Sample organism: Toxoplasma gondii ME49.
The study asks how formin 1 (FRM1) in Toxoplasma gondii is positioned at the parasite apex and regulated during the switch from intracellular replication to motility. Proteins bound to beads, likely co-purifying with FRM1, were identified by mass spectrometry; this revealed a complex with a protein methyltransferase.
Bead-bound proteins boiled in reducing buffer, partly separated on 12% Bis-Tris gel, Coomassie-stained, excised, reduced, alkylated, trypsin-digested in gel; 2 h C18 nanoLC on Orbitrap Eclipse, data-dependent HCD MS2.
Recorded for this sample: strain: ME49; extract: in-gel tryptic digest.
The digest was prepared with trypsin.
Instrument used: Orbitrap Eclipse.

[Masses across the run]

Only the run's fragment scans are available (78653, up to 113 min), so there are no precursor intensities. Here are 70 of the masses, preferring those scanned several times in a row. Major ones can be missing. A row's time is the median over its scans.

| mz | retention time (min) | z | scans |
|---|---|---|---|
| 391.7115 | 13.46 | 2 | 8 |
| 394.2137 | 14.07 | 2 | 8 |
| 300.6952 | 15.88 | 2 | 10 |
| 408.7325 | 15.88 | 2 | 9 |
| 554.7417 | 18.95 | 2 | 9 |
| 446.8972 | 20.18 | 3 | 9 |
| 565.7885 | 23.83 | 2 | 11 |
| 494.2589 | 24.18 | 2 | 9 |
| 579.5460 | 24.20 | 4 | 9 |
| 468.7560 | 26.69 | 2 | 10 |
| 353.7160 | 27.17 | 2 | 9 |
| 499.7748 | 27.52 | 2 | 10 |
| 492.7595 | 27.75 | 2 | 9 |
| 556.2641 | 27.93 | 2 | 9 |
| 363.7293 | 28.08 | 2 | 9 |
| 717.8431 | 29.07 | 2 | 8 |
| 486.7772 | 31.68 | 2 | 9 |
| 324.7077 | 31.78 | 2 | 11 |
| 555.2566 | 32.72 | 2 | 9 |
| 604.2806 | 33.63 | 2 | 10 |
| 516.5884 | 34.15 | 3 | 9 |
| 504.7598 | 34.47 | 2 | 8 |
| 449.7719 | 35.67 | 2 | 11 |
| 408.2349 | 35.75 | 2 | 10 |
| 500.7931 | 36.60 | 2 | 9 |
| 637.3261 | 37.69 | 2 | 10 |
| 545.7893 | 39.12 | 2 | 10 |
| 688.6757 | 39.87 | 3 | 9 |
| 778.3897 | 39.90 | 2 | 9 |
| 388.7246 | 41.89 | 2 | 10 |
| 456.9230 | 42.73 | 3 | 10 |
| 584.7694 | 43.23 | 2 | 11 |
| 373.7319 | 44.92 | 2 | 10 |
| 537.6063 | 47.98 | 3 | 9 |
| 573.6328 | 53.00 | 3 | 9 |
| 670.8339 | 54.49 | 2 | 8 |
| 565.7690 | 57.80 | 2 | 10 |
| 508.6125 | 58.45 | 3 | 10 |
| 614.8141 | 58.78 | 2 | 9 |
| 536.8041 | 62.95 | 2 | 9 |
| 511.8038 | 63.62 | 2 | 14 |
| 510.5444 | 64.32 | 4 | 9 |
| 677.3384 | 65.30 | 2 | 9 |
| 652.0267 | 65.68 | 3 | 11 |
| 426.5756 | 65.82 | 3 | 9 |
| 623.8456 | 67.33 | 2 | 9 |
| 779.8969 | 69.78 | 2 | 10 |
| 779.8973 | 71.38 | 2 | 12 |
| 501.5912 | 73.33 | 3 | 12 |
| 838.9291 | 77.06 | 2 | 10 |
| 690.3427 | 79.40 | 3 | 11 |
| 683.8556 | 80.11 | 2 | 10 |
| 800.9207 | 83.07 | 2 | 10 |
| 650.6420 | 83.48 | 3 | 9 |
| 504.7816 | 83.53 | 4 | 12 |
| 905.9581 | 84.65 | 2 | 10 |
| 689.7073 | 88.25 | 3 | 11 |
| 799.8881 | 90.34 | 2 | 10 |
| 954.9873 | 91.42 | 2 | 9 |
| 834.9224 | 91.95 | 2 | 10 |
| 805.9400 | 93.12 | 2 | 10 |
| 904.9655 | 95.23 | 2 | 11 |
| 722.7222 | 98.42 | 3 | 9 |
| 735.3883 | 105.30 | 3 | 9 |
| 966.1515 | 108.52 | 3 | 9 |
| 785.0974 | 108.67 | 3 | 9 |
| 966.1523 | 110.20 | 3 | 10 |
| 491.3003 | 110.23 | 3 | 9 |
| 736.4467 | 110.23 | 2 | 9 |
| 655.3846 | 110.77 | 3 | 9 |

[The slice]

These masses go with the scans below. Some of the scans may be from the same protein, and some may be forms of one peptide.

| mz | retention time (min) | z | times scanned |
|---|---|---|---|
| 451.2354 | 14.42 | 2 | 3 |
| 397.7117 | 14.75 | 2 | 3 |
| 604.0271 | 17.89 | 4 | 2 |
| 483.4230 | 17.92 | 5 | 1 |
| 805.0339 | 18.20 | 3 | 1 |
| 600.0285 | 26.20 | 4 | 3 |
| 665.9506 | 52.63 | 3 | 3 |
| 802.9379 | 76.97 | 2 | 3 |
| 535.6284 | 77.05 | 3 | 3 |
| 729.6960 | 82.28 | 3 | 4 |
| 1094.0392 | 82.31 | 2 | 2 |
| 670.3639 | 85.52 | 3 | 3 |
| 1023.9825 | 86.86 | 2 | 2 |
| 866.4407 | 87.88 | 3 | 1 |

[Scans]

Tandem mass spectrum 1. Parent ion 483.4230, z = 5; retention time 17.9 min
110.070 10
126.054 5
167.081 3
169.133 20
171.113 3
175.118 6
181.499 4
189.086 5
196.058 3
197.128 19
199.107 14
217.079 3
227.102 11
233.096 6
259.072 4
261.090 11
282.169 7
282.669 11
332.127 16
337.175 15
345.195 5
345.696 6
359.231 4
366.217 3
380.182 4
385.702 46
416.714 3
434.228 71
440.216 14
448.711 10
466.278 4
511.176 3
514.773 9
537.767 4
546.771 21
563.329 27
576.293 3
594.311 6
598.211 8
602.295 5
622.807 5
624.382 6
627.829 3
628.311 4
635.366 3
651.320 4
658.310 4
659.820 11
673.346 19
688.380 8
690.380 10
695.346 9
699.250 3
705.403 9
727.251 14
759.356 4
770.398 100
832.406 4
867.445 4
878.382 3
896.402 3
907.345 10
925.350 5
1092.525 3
Annotation: 110.07 Imm-H; 175.12 y1; 189.09 a2; 217.08 b2; 380.18 y6++; 416.71 y7-CH4SO++; 440.22 y11+++; 448.71 y7++; 511.18 EEHD internal; 514.77 y9-CH4SO++; 537.77 y9-H2O++; 546.77 y9++; 594.31 y5-CH4SO; 598.21 b5; 602.30 y10-H2O++; 658.31 y5; 659.82 y11++; 695.35 y12++; 727.25 b6; 759.36 y6; 878.38 b16++; 896.40 y7; 907.35 b8-H2O; 925.35 b8; 1092.53 y9
Candidates, best first:
#1 SEEHDEPTVAPEPVHTAM(ox)HQR [secure, 99%]
From: Inner membrane complex protein 20 (TGME49_271930, S8EYN9)
Probably mixed in: MEAAPPPPR, charge 2, m/z 483.25; its peaks: 261.09 b2; 332.13 b3; 466.28 y4; 563.33 y5; 705.40 y7

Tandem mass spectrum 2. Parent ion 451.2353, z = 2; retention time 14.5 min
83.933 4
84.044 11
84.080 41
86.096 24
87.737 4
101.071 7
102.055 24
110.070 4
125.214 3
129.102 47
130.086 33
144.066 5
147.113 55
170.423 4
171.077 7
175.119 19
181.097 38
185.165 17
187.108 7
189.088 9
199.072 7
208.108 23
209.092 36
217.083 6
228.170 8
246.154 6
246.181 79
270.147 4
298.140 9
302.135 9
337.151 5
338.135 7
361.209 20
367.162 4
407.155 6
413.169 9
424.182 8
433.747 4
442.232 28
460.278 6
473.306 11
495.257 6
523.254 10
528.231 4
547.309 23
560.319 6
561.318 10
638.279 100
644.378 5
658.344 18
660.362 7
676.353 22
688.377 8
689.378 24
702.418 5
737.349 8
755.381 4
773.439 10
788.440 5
Annotation: 84.04 Imm-E-H2O; 84.08 Imm-K-NH3; 101.07 a1; 102.06 Imm-E; 129.10 y1-H2O; 130.09 y1-NH3; 147.11 y1; 187.11 SV internal; 189.09 ES-CO internal; 199.07 ES-H2O internal; 208.11 b2-H2O; 209.09 b2-NH3; 217.08 ES internal; 228.17 y2-H2O; 246.18 y2; 302.14 SVD internal; 337.15 b3-H2O; 338.14 b3-NH3; 361.21 y3; 424.18 b4-H2O; 442.23 parent-H2O++; 460.28 y4; 523.25 b5-H2O; 528.23 PESVD internal; 547.31 y5; 638.28 b6-H2O; 658.34 y6-H2O; 676.35 y6; 737.35 b7-H2O
Candidates, best first:
#1 QPESVDVK [secure, 99%]
From: Inner membrane complex protein 20 (TGME49_271930, S8EYN9)

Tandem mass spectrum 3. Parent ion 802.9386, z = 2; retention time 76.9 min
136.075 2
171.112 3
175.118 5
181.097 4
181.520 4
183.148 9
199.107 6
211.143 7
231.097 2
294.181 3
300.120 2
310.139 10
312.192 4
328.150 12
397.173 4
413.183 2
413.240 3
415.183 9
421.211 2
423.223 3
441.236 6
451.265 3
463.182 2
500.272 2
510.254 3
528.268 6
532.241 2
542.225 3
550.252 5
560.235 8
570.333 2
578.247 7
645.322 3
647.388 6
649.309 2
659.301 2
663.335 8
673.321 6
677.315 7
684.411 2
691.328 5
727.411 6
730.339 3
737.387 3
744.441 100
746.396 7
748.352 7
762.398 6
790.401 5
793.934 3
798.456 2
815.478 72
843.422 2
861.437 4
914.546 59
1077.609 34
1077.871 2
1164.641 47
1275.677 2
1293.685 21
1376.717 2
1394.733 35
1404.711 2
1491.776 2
Annotation: 136.08 Imm-Y; 171.11 VA internal; 175.12 y1; 181.10 PT-H2O internal; 183.15 a2; 199.11 PT internal; 211.14 b2; 231.10 TE internal; 294.18 b3-H2O; 310.14 PTE-H2O internal; 312.19 b3; 328.15 PTE internal; 413.24 a4; 415.18 PTES internal; 421.21 SYVA internal; 423.22 b4-H2O; 441.24 b4; 451.27 y3; 500.27 a5; 510.25 b5-H2O; 528.27 b5; 578.25 PTESY internal; 647.39 y5; 663.34 a6; 673.32 b6-H2O; 677.32 PTESYV internal; 691.33 b6; 727.41 y6-NH3; 737.39 y13-H2O++; 744.44 y6; 746.40 y13++; 762.40 a7; 790.40 b7; 793.93 parent-H2O++; 798.46 y7-NH3; 815.48 y7; 843.42 b8-H2O; 861.44 b8; 914.55 y8; 1077.61 y9; 1164.64 y10; 1275.68 y11-H2O; 1293.69 y11; 1376.72 y12-H2O; 1394.73 y12; 1491.78 y13
Candidates, best first:
#1 LPTESYVAPPVYIR [secure, 99%]
From: Inner membrane complex protein 20 (TGME49_271930, S8EYN9)

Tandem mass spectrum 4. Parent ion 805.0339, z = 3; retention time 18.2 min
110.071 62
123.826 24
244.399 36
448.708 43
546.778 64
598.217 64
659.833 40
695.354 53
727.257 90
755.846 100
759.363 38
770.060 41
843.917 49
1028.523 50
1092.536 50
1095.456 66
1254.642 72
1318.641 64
Same neutral mass as scan 1, in a different charge state and at about the same time. Shared peaks include that scan's b5, b6, y6, y7++, y9, y9++, y11++ and y12++.
Annotation: 110.07 Imm-H; 448.71 y7++; 546.78 y9++; 598.22 b5; 659.83 y11++; 695.35 y12++; 727.26 b6; 759.36 y6; 843.92 y15++; 1092.54 y9; 1095.46 b10; 1254.64 y11-CH4SO; 1318.64 y11
Candidates, best first:
#1 SEEHDEPTVAPEPVHTAM(ox)HQR [probable, 90%]
From: Inner membrane complex protein 20 (TGME49_271930, S8EYN9)

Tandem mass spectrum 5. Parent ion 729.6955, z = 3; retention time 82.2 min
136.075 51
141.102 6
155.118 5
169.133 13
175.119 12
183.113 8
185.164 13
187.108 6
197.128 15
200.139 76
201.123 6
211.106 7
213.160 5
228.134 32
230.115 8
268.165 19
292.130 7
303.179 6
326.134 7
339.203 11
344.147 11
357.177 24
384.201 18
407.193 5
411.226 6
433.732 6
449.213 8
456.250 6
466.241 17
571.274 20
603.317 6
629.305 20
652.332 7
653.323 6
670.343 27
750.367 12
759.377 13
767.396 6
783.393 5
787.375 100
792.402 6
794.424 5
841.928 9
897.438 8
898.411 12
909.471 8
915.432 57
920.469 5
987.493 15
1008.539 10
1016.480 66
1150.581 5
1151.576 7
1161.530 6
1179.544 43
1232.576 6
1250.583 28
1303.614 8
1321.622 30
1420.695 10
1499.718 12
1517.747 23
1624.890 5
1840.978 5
Annotation: 136.08 Imm-Y; 169.13 VP-CO internal; 175.12 y1; 197.13 VP internal; 200.14 a2; 211.11 b2-NH3; 228.13 b2; 230.12 TQ internal; 268.17 PVA internal; 292.13 YQ internal; 303.18 y2; 326.13 EVD-H2O internal; 339.20 PVAA internal; 344.15 EVD internal; 357.18 b3; 407.19 AAYT internal; 411.23 VDVP internal; 449.21 y3-NH3; 456.25 b4; 466.24 y3; 571.27 b5; 603.32 PVAAYT internal; 629.31 y4; 652.33 b6-H2O; 653.32 b6-NH3; 670.34 b6; 750.37 b7-NH3; 759.38 y13++; 767.40 b7; 787.38 y6; 898.41 y7-NH3; 915.43 y7; 920.47 b9-NH3; 1008.54 b10; 1016.48 y8; 1161.53 y9-H2O; 1179.54 y9; 1232.58 y10-H2O; 1250.58 y10; 1303.61 y11-H2O; 1321.62 y11; 1420.70 y12; 1499.72 y13-H2O; 1517.75 y13
Candidates, best first:
#1 NIEVDVPVAAYTQGTYYQR [secure, 99%]
From: Inner membrane complex protein 20 (TGME49_271930, S8EYN9)

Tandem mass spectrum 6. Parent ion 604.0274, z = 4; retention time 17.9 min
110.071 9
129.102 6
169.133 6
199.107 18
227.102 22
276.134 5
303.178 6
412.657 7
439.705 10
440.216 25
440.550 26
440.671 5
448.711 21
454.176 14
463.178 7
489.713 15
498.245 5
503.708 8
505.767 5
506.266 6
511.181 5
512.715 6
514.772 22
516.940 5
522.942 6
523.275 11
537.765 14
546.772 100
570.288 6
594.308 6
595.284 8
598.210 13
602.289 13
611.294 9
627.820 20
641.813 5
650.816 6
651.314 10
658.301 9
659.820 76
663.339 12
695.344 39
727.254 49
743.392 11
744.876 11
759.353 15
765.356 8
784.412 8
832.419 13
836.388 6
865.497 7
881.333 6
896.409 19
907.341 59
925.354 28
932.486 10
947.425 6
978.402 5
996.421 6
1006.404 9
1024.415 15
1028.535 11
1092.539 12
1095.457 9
Same neutral mass as scan 4, at another charge and at about the same time. The peaks in common include scan 4's b6, b10, y6, y7++, y9, y9++, y11++ and y12++.
Annotation: 110.07 Imm-H; 199.11 PT internal; 227.10 EP internal; 303.18 y2; 412.66 b7++; 439.71 y7-H2O++; 440.22 y11+++; 440.55 y11+++ M+1; 448.71 y7++; 454.18 b8-H2O++; 463.18 b8++; 498.25 y8++; 503.71 b9-H2O++; 511.18 EEHD internal; 512.72 b9++; 514.77 y9-CH4SO++; 523.28 y4-CH4SO; 537.77 y9-H2O++; 546.77 y9++; 594.31 y5-CH4SO; 598.21 b5; 602.29 y10-H2O++; 611.29 y10++; 627.82 y11-CH4SO++; 650.82 y11-H2O++; 651.31 y11-NH3++; 658.30 y5; 659.82 y11++; 663.34 y12-CH4SO++; 695.34 y12++; 727.25 b6; 744.88 y13++; 759.35 y6; 832.42 y7-CH4SO; 896.41 y7; 907.34 b8-H2O; 925.35 b8; 996.42 a9; 1006.40 b9-H2O; 1024.42 b9; 1028.54 y9-CH4SO; 1092.54 y9; 1095.46 b10
Candidates, best first:
#1 SEEHDEPTVAPEPVHTAM(ox)HQR [secure, 99%]
From: Inner membrane complex protein 20 (TGME49_271930, S8EYN9)

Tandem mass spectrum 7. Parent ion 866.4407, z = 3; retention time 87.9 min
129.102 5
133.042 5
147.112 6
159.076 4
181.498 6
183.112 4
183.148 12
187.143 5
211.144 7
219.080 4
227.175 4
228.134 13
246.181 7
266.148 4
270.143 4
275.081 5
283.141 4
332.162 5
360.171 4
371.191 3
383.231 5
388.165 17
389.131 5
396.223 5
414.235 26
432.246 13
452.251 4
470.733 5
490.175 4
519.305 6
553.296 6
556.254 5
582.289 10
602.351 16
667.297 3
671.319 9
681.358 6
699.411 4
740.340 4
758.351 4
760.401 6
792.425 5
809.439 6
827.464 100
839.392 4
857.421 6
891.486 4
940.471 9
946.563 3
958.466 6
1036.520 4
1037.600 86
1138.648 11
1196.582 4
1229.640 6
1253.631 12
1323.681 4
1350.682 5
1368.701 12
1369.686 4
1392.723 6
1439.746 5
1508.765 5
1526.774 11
Annotation: 129.10 y1-H2O; 133.04 Imm-C(cam); 147.11 y1; 159.08 SA internal; 183.15 PL-CO internal; 211.14 PL internal; 228.13 b2; 246.18 y2; 275.08 NC(cam) internal; 283.14 PQG internal; 360.17 a3; 371.19 PSVS internal; 388.17 b3; 389.13 SADD internal; 396.22 LPQG internal; 414.24 y8++; 432.25 y4; 519.31 y10++; 582.29 PQGLGE internal; 602.35 y6; 671.32 b6; 740.34 b7-H2O; 758.35 b7; 827.46 y8; 857.42 b8; 958.47 b9; 1037.60 y10; 1138.65 y11; 1350.68 y13-H2O; 1368.70 y13; 1439.75 y14; 1508.77 y15-H2O; 1526.77 y15
Candidates, best first:
#1 INC(cam)PSVSVTISADDTPLPQGLGEVK [secure, 99%]
From: Inner membrane complex protein 20 (TGME49_271930, S8EYN9)

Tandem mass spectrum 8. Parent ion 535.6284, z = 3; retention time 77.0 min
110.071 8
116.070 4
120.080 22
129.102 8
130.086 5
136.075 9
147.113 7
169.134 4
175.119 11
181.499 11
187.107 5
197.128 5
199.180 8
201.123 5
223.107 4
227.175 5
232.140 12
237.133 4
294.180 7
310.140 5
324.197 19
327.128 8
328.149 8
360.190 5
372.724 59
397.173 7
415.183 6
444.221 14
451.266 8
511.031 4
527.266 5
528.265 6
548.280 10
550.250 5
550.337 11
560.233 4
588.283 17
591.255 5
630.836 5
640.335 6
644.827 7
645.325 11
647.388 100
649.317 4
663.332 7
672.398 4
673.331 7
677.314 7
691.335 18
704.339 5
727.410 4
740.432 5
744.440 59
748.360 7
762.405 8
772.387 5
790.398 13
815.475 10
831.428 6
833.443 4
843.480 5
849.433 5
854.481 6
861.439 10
The same neutral mass as scan 3, at another charge and at about the same time. The peaks in common include scan 3's b6, b7, b8, y1, y3, y5, y6 and y7.
Annotation: 136.08 Imm-Y; 169.13 PV-CO internal; 175.12 y1; 197.13 PV internal; 294.18 b3-H2O; 310.14 PTE-H2O internal; 324.20 y5++; 328.15 PTE internal; 360.19 PVY internal; 372.72 y6++; 415.18 PTES internal; 451.27 y3; 528.27 b5; 550.34 y4; 647.39 y5; 663.33 a6; 677.31 PTESYV internal; 691.34 b6; 727.41 y6-NH3; 744.44 y6; 762.41 a7; 772.39 b7-H2O; 790.40 b7; 815.48 y7; 833.44 a8; 861.44 b8
Candidates, best first:
#1 LPTESYVAPPVYIR [secure, 99%]
From: Inner membrane complex protein 20 (TGME49_271930, S8EYN9)

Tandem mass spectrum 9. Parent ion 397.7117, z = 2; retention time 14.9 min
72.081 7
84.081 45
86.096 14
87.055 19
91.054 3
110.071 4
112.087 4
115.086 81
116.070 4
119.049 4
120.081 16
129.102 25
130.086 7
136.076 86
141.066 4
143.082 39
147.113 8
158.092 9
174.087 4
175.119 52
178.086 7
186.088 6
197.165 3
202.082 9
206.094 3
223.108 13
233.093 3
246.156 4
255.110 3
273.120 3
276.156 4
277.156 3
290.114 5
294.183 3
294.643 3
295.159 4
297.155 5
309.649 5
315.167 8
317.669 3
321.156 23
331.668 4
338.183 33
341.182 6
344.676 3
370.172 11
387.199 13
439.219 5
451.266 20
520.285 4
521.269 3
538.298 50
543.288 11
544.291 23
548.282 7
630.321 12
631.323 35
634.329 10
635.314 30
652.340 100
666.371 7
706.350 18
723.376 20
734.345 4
Annotation: 86.10 Imm-L/I; 87.06 Imm-N; 112.09 Imm-R-NH3; 115.09 a2; 136.08 Imm-Y; 143.08 b2; 158.09 y1-NH3; 174.09 NS-CO internal; 175.12 y1; 186.09 AN internal; 202.08 NS internal; 255.11 ANS-H2O internal; 273.12 ANS internal; 277.16 LY internal; 297.16 NSL-H2O internal; 315.17 NSL internal; 317.67 y5-H2O++; 321.16 y2-NH3; 338.18 y2; 451.27 y3; 520.29 y4-H2O; 521.27 y4-NH3; 538.30 y4; 634.33 y5-H2O; 635.31 y5-NH3; 652.34 y5; 706.35 y6-NH3; 723.38 y6
Candidates, best first:
#1 AANSLYR [secure, 99%]
From: Inner membrane complex protein 20 (TGME49_271930, S8EYN9)

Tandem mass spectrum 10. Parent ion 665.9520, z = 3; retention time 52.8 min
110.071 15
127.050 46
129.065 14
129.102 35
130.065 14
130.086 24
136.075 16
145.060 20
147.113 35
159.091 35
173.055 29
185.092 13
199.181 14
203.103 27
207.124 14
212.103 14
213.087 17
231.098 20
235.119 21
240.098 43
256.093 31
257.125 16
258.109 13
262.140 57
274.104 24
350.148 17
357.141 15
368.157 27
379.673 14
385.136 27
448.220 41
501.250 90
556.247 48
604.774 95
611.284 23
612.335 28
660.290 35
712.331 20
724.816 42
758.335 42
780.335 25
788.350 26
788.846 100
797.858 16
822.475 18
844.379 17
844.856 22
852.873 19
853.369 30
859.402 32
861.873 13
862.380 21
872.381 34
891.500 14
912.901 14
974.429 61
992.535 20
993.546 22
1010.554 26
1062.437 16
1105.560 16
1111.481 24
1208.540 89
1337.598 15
Annotation: 110.07 Imm-H; 129.10 y1-H2O; 130.09 y1-NH3; 136.08 Imm-Y; 145.06 a2; 147.11 y1; 159.09 Imm-W; 173.06 b2; 203.10 TE-CO internal; 207.12 PH-CO internal; 213.09 TE-H2O internal; 231.10 TE internal; 235.12 PH internal; 240.10 EQ-H2O internal; 256.09 b3-H2O; 257.13 QQ internal; 258.11 EQ internal; 262.14 y2; 274.10 b3; 350.15 YW internal; 385.14 b4-H2O; 448.22 y3; 556.25 y8++; 604.77 y9++; 611.28 y4; 660.29 y10-H2O++; 712.33 y5; 724.82 y11-NH3++; 788.35 y12-H2O++; 788.85 y12-NH3++; 852.87 y13-H2O++; 853.37 y13-NH3++; 859.40 y6; 861.87 y13++; 862.38 y13++ M+1; 974.43 y7; 1111.48 y8; 1208.54 y9
Candidates, best first:
#1 GDTEQQEPHDFTYWDK [secure, 99%]
From: Inner membrane complex protein 20 (TGME49_271930, S8EYN9)

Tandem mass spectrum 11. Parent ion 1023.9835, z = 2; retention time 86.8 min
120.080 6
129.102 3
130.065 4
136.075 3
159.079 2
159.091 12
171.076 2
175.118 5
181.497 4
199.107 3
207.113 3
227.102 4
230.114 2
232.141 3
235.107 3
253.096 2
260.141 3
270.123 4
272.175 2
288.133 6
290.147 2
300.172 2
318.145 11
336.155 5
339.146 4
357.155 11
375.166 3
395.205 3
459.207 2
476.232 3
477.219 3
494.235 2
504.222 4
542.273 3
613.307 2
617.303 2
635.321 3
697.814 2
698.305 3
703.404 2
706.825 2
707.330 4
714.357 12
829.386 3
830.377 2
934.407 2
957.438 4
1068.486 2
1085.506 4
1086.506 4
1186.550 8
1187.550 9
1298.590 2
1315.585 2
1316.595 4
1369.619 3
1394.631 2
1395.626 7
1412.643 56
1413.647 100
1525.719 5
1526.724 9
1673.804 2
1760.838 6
Annotation: 120.08 Imm-F; 136.08 Imm-Y; 159.09 Imm-W; 175.12 y1; 199.11 PE-CO internal; 207.11 SF-CO internal; 227.10 PE internal; 230.11 TQ internal; 232.14 y2; 235.11 SF internal; 260.14 a2; 270.12 b2-H2O; 288.13 b2; 318.15 TSF-H2O internal; 336.16 TSF internal; 357.16 b3-H2O; 375.17 b3; 395.21 y3; 504.22 b4-H2O; 542.27 y4; 613.31 y5; 617.30 b5-H2O; 635.32 b5; 697.81 y12-H2O++; 698.31 y12-NH3++; 706.83 y12++; 714.36 y6; 829.39 y7; 957.44 y8; 1068.49 y9-NH3; 1085.51 y9; 1086.51 y9 M+1; 1186.55 y10; 1187.55 y10 M+1; 1315.59 y11; 1316.60 b11-NH3; 1394.63 y12-H2O; 1395.63 y12-NH3; 1412.64 y12; 1525.72 y13
Candidates, best first:
#1 WTSFLPETQQDTAFYGR [secure, 99%]
From: Inner membrane complex protein 20 (TGME49_271930, S8EYN9)

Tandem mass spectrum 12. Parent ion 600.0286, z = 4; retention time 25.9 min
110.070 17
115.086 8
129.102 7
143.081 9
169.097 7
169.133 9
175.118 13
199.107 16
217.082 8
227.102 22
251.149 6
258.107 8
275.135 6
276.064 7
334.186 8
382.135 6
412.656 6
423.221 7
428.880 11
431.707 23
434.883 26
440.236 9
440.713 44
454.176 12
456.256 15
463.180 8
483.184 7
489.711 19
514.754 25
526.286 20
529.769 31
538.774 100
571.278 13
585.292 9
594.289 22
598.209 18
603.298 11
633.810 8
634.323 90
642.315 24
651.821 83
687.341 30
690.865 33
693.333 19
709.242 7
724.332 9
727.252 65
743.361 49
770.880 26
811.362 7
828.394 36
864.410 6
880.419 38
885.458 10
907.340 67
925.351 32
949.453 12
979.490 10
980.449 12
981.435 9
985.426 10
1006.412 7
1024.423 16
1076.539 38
Compared with scan 1, this peptide measures about 15.99 Da lighter. Recurring here: that scan's b2, b5, b6, b8 and y1. Shifted by that mass, divided by the ion's charge: that scan's y5 to 642.32, y6 to 743.36, y7 to 880.42, y7++ to 440.71, y9 to 1076.54.
Annotation: 110.07 Imm-H; 169.10 AP internal; 175.12 y1; 199.11 PT internal; 217.08 b2; 227.10 EP internal; 334.19 PVH internal; 382.14 EHD internal; 412.66 b7++; 423.22 PEPV internal; 431.71 y7-H2O++; 434.88 y11+++; 440.24 y3; 440.71 y7++; 454.18 b8-H2O++; 463.18 b8++; 483.18 b4; 529.77 y9-H2O++; 538.77 y9++; 571.28 y4; 594.29 y10-H2O++; 598.21 b5; 603.30 y10++; 642.32 y5; 651.82 y11++; 687.34 y12++; 709.24 b6-H2O; 727.25 b6; 743.36 y6; 880.42 y7; 907.34 b8-H2O; 925.35 b8; 949.45 y17-NH3++; 979.49 y8; 1006.41 b9-H2O; 1024.42 b9; 1076.54 y9
Candidates, best first:
#1 SEEHDEPTVAPEPVHTAMHQR [secure, 99%]
From: Inner membrane complex protein 20 (TGME49_271930, S8EYN9)

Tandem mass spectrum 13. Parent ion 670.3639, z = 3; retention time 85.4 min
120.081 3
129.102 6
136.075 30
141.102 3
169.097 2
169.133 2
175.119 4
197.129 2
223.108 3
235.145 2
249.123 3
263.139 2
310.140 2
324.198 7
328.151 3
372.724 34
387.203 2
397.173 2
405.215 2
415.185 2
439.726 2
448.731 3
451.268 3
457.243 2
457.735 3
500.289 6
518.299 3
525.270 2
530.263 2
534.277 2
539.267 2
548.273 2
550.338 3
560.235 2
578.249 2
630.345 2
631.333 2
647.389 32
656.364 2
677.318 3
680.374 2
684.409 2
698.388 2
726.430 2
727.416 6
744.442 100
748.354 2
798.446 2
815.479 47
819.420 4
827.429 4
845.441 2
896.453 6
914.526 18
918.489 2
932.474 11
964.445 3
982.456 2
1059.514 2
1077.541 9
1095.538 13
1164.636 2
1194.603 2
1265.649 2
Relative to scan 8, this peptide measures about 404.21 Da heavier. The peaks in common include that scan's y1, y3, y4, y5, y5++, y6, y6++ and y7. Shifted by that mass: that scan's b5 to 932.47 (b8 here), b6 to 1095.54 (b9 here), b7 to 1194.60 (b10 here), b8 to 1265.65 (b11 here).
Annotation: 120.08 Imm-F; 136.08 Imm-Y; 141.10 AP-CO internal; 169.10 AP internal; 169.13 PV-CO internal; 175.12 y1; 197.13 PV internal; 235.15 YV-CO internal; 249.12 a2; 263.14 YV internal; 310.14 PTE-H2O internal; 324.20 y5++; 328.15 PTE internal; 372.72 y6++; 387.20 b3-H2O; 405.22 b3; 415.19 PTES internal; 451.27 y3; 457.24 PPVY internal; 457.74 b8-H2O++; 500.29 b4-H2O; 518.30 b4; 539.27 b9-H2O++; 548.27 b9++; 550.34 y4; 578.25 PTESY internal; 647.39 y5; 677.32 PTESYV internal; 698.39 b6-H2O; 727.42 y6-NH3; 744.44 y6; 798.45 y7-NH3; 815.48 y7; 827.43 b7-H2O; 845.44 b7; 932.47 b8; 1095.54 b9; 1164.64 y10; 1194.60 b10; 1265.65 b11
Candidates, best first:
#1 EFKLPTESYVAPPVYIR [secure, 99%]
From: Inner membrane complex protein 20 (TGME49_271930, S8EYN9)

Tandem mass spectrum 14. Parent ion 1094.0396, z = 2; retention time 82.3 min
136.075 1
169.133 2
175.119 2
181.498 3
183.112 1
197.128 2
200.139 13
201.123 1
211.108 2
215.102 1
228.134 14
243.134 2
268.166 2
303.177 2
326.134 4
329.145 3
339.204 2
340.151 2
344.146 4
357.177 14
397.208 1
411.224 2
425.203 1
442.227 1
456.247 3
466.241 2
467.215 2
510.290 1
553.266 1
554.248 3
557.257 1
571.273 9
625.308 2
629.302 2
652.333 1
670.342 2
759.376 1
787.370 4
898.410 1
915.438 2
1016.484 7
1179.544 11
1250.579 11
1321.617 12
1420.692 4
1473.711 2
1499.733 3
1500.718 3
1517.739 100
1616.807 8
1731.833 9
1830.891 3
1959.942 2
The same neutral mass as scan 5, at another charge and at about the same time. Recurring here: that scan's y7, y8, y9, y10, y11, y12, y13 and y13++.
Annotation: 136.08 Imm-Y; 169.13 VP-CO internal; 175.12 y1; 197.13 VP internal; 200.14 a2; 211.11 b2-NH3; 215.10 VD internal; 228.13 b2; 243.13 IE internal; 268.17 PVA internal; 303.18 y2; 326.13 EVD-H2O internal; 339.20 PVAA internal; 340.15 b3-NH3; 344.15 EVD internal; 357.18 b3; 411.22 VDVP internal; 456.25 b4; 466.24 y3; 553.27 b5-H2O; 554.25 b5-NH3; 571.27 b5; 629.30 y4; 652.33 b6-H2O; 670.34 b6; 759.38 y13++; 787.37 y6; 898.41 y7-NH3; 915.44 y7; 1016.48 y8; 1179.54 y9; 1250.58 y10; 1321.62 y11; 1420.69 y12; 1499.73 y13-H2O; 1500.72 y13-NH3; 1517.74 y13; 1616.81 y14; 1731.83 y15; 1830.89 y16; 1959.94 y17
Candidates, best first:
#1 NIEVDVPVAAYTQGTYYQR [secure, 99%]
From: Inner membrane complex protein 20 (TGME49_271930, S8EYN9)

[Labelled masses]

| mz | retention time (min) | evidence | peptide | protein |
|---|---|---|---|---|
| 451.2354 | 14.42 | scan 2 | QPESVDVK | Inner membrane complex protein 20 (S8EYN9) |
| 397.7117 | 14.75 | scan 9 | AANSLYR | Inner membrane complex protein 20 (S8EYN9) |
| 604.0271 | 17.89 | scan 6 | SEEHDEPTVAPEPVHTAM(ox)HQR | Inner membrane complex protein 20 (S8EYN9) |
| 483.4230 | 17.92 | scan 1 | SEEHDEPTVAPEPVHTAM(ox)HQR | Inner membrane complex protein 20 (S8EYN9) |
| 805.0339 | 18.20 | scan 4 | SEEHDEPTVAPEPVHTAM(ox)HQR | Inner membrane complex protein 20 (S8EYN9) |
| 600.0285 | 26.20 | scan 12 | SEEHDEPTVAPEPVHTAMHQR | Inner membrane complex protein 20 (S8EYN9) |
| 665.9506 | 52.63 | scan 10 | GDTEQQEPHDFTYWDK | Inner membrane complex protein 20 (S8EYN9) |
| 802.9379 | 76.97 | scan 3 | LPTESYVAPPVYIR | Inner membrane complex protein 20 (S8EYN9) |
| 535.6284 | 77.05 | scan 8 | LPTESYVAPPVYIR | Inner membrane complex protein 20 (S8EYN9) |
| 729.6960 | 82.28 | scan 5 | NIEVDVPVAAYTQGTYYQR | Inner membrane complex protein 20 (S8EYN9) |
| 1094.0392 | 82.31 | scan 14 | NIEVDVPVAAYTQGTYYQR | Inner membrane complex protein 20 (S8EYN9) |
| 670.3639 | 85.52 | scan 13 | EFKLPTESYVAPPVYIR | Inner membrane complex protein 20 (S8EYN9) |
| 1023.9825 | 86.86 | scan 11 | WTSFLPETQQDTAFYGR | Inner membrane complex protein 20 (S8EYN9) |
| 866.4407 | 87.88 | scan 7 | INC(cam)PSVSVTISADDTPLPQGLGEVK | Inner membrane complex protein 20 (S8EYN9) |

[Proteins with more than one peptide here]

- Scans 1, 2, 3, 4, 5, 6, 7, 8, 9, 10, 11, 12, 13 and 14: 9 peptides of Inner membrane complex protein 20 (TGME49_271930, S8EYN9). These scans cover residues 15-39, 73-93, 98-104, 125-140 and 153-213 of its 234 residues.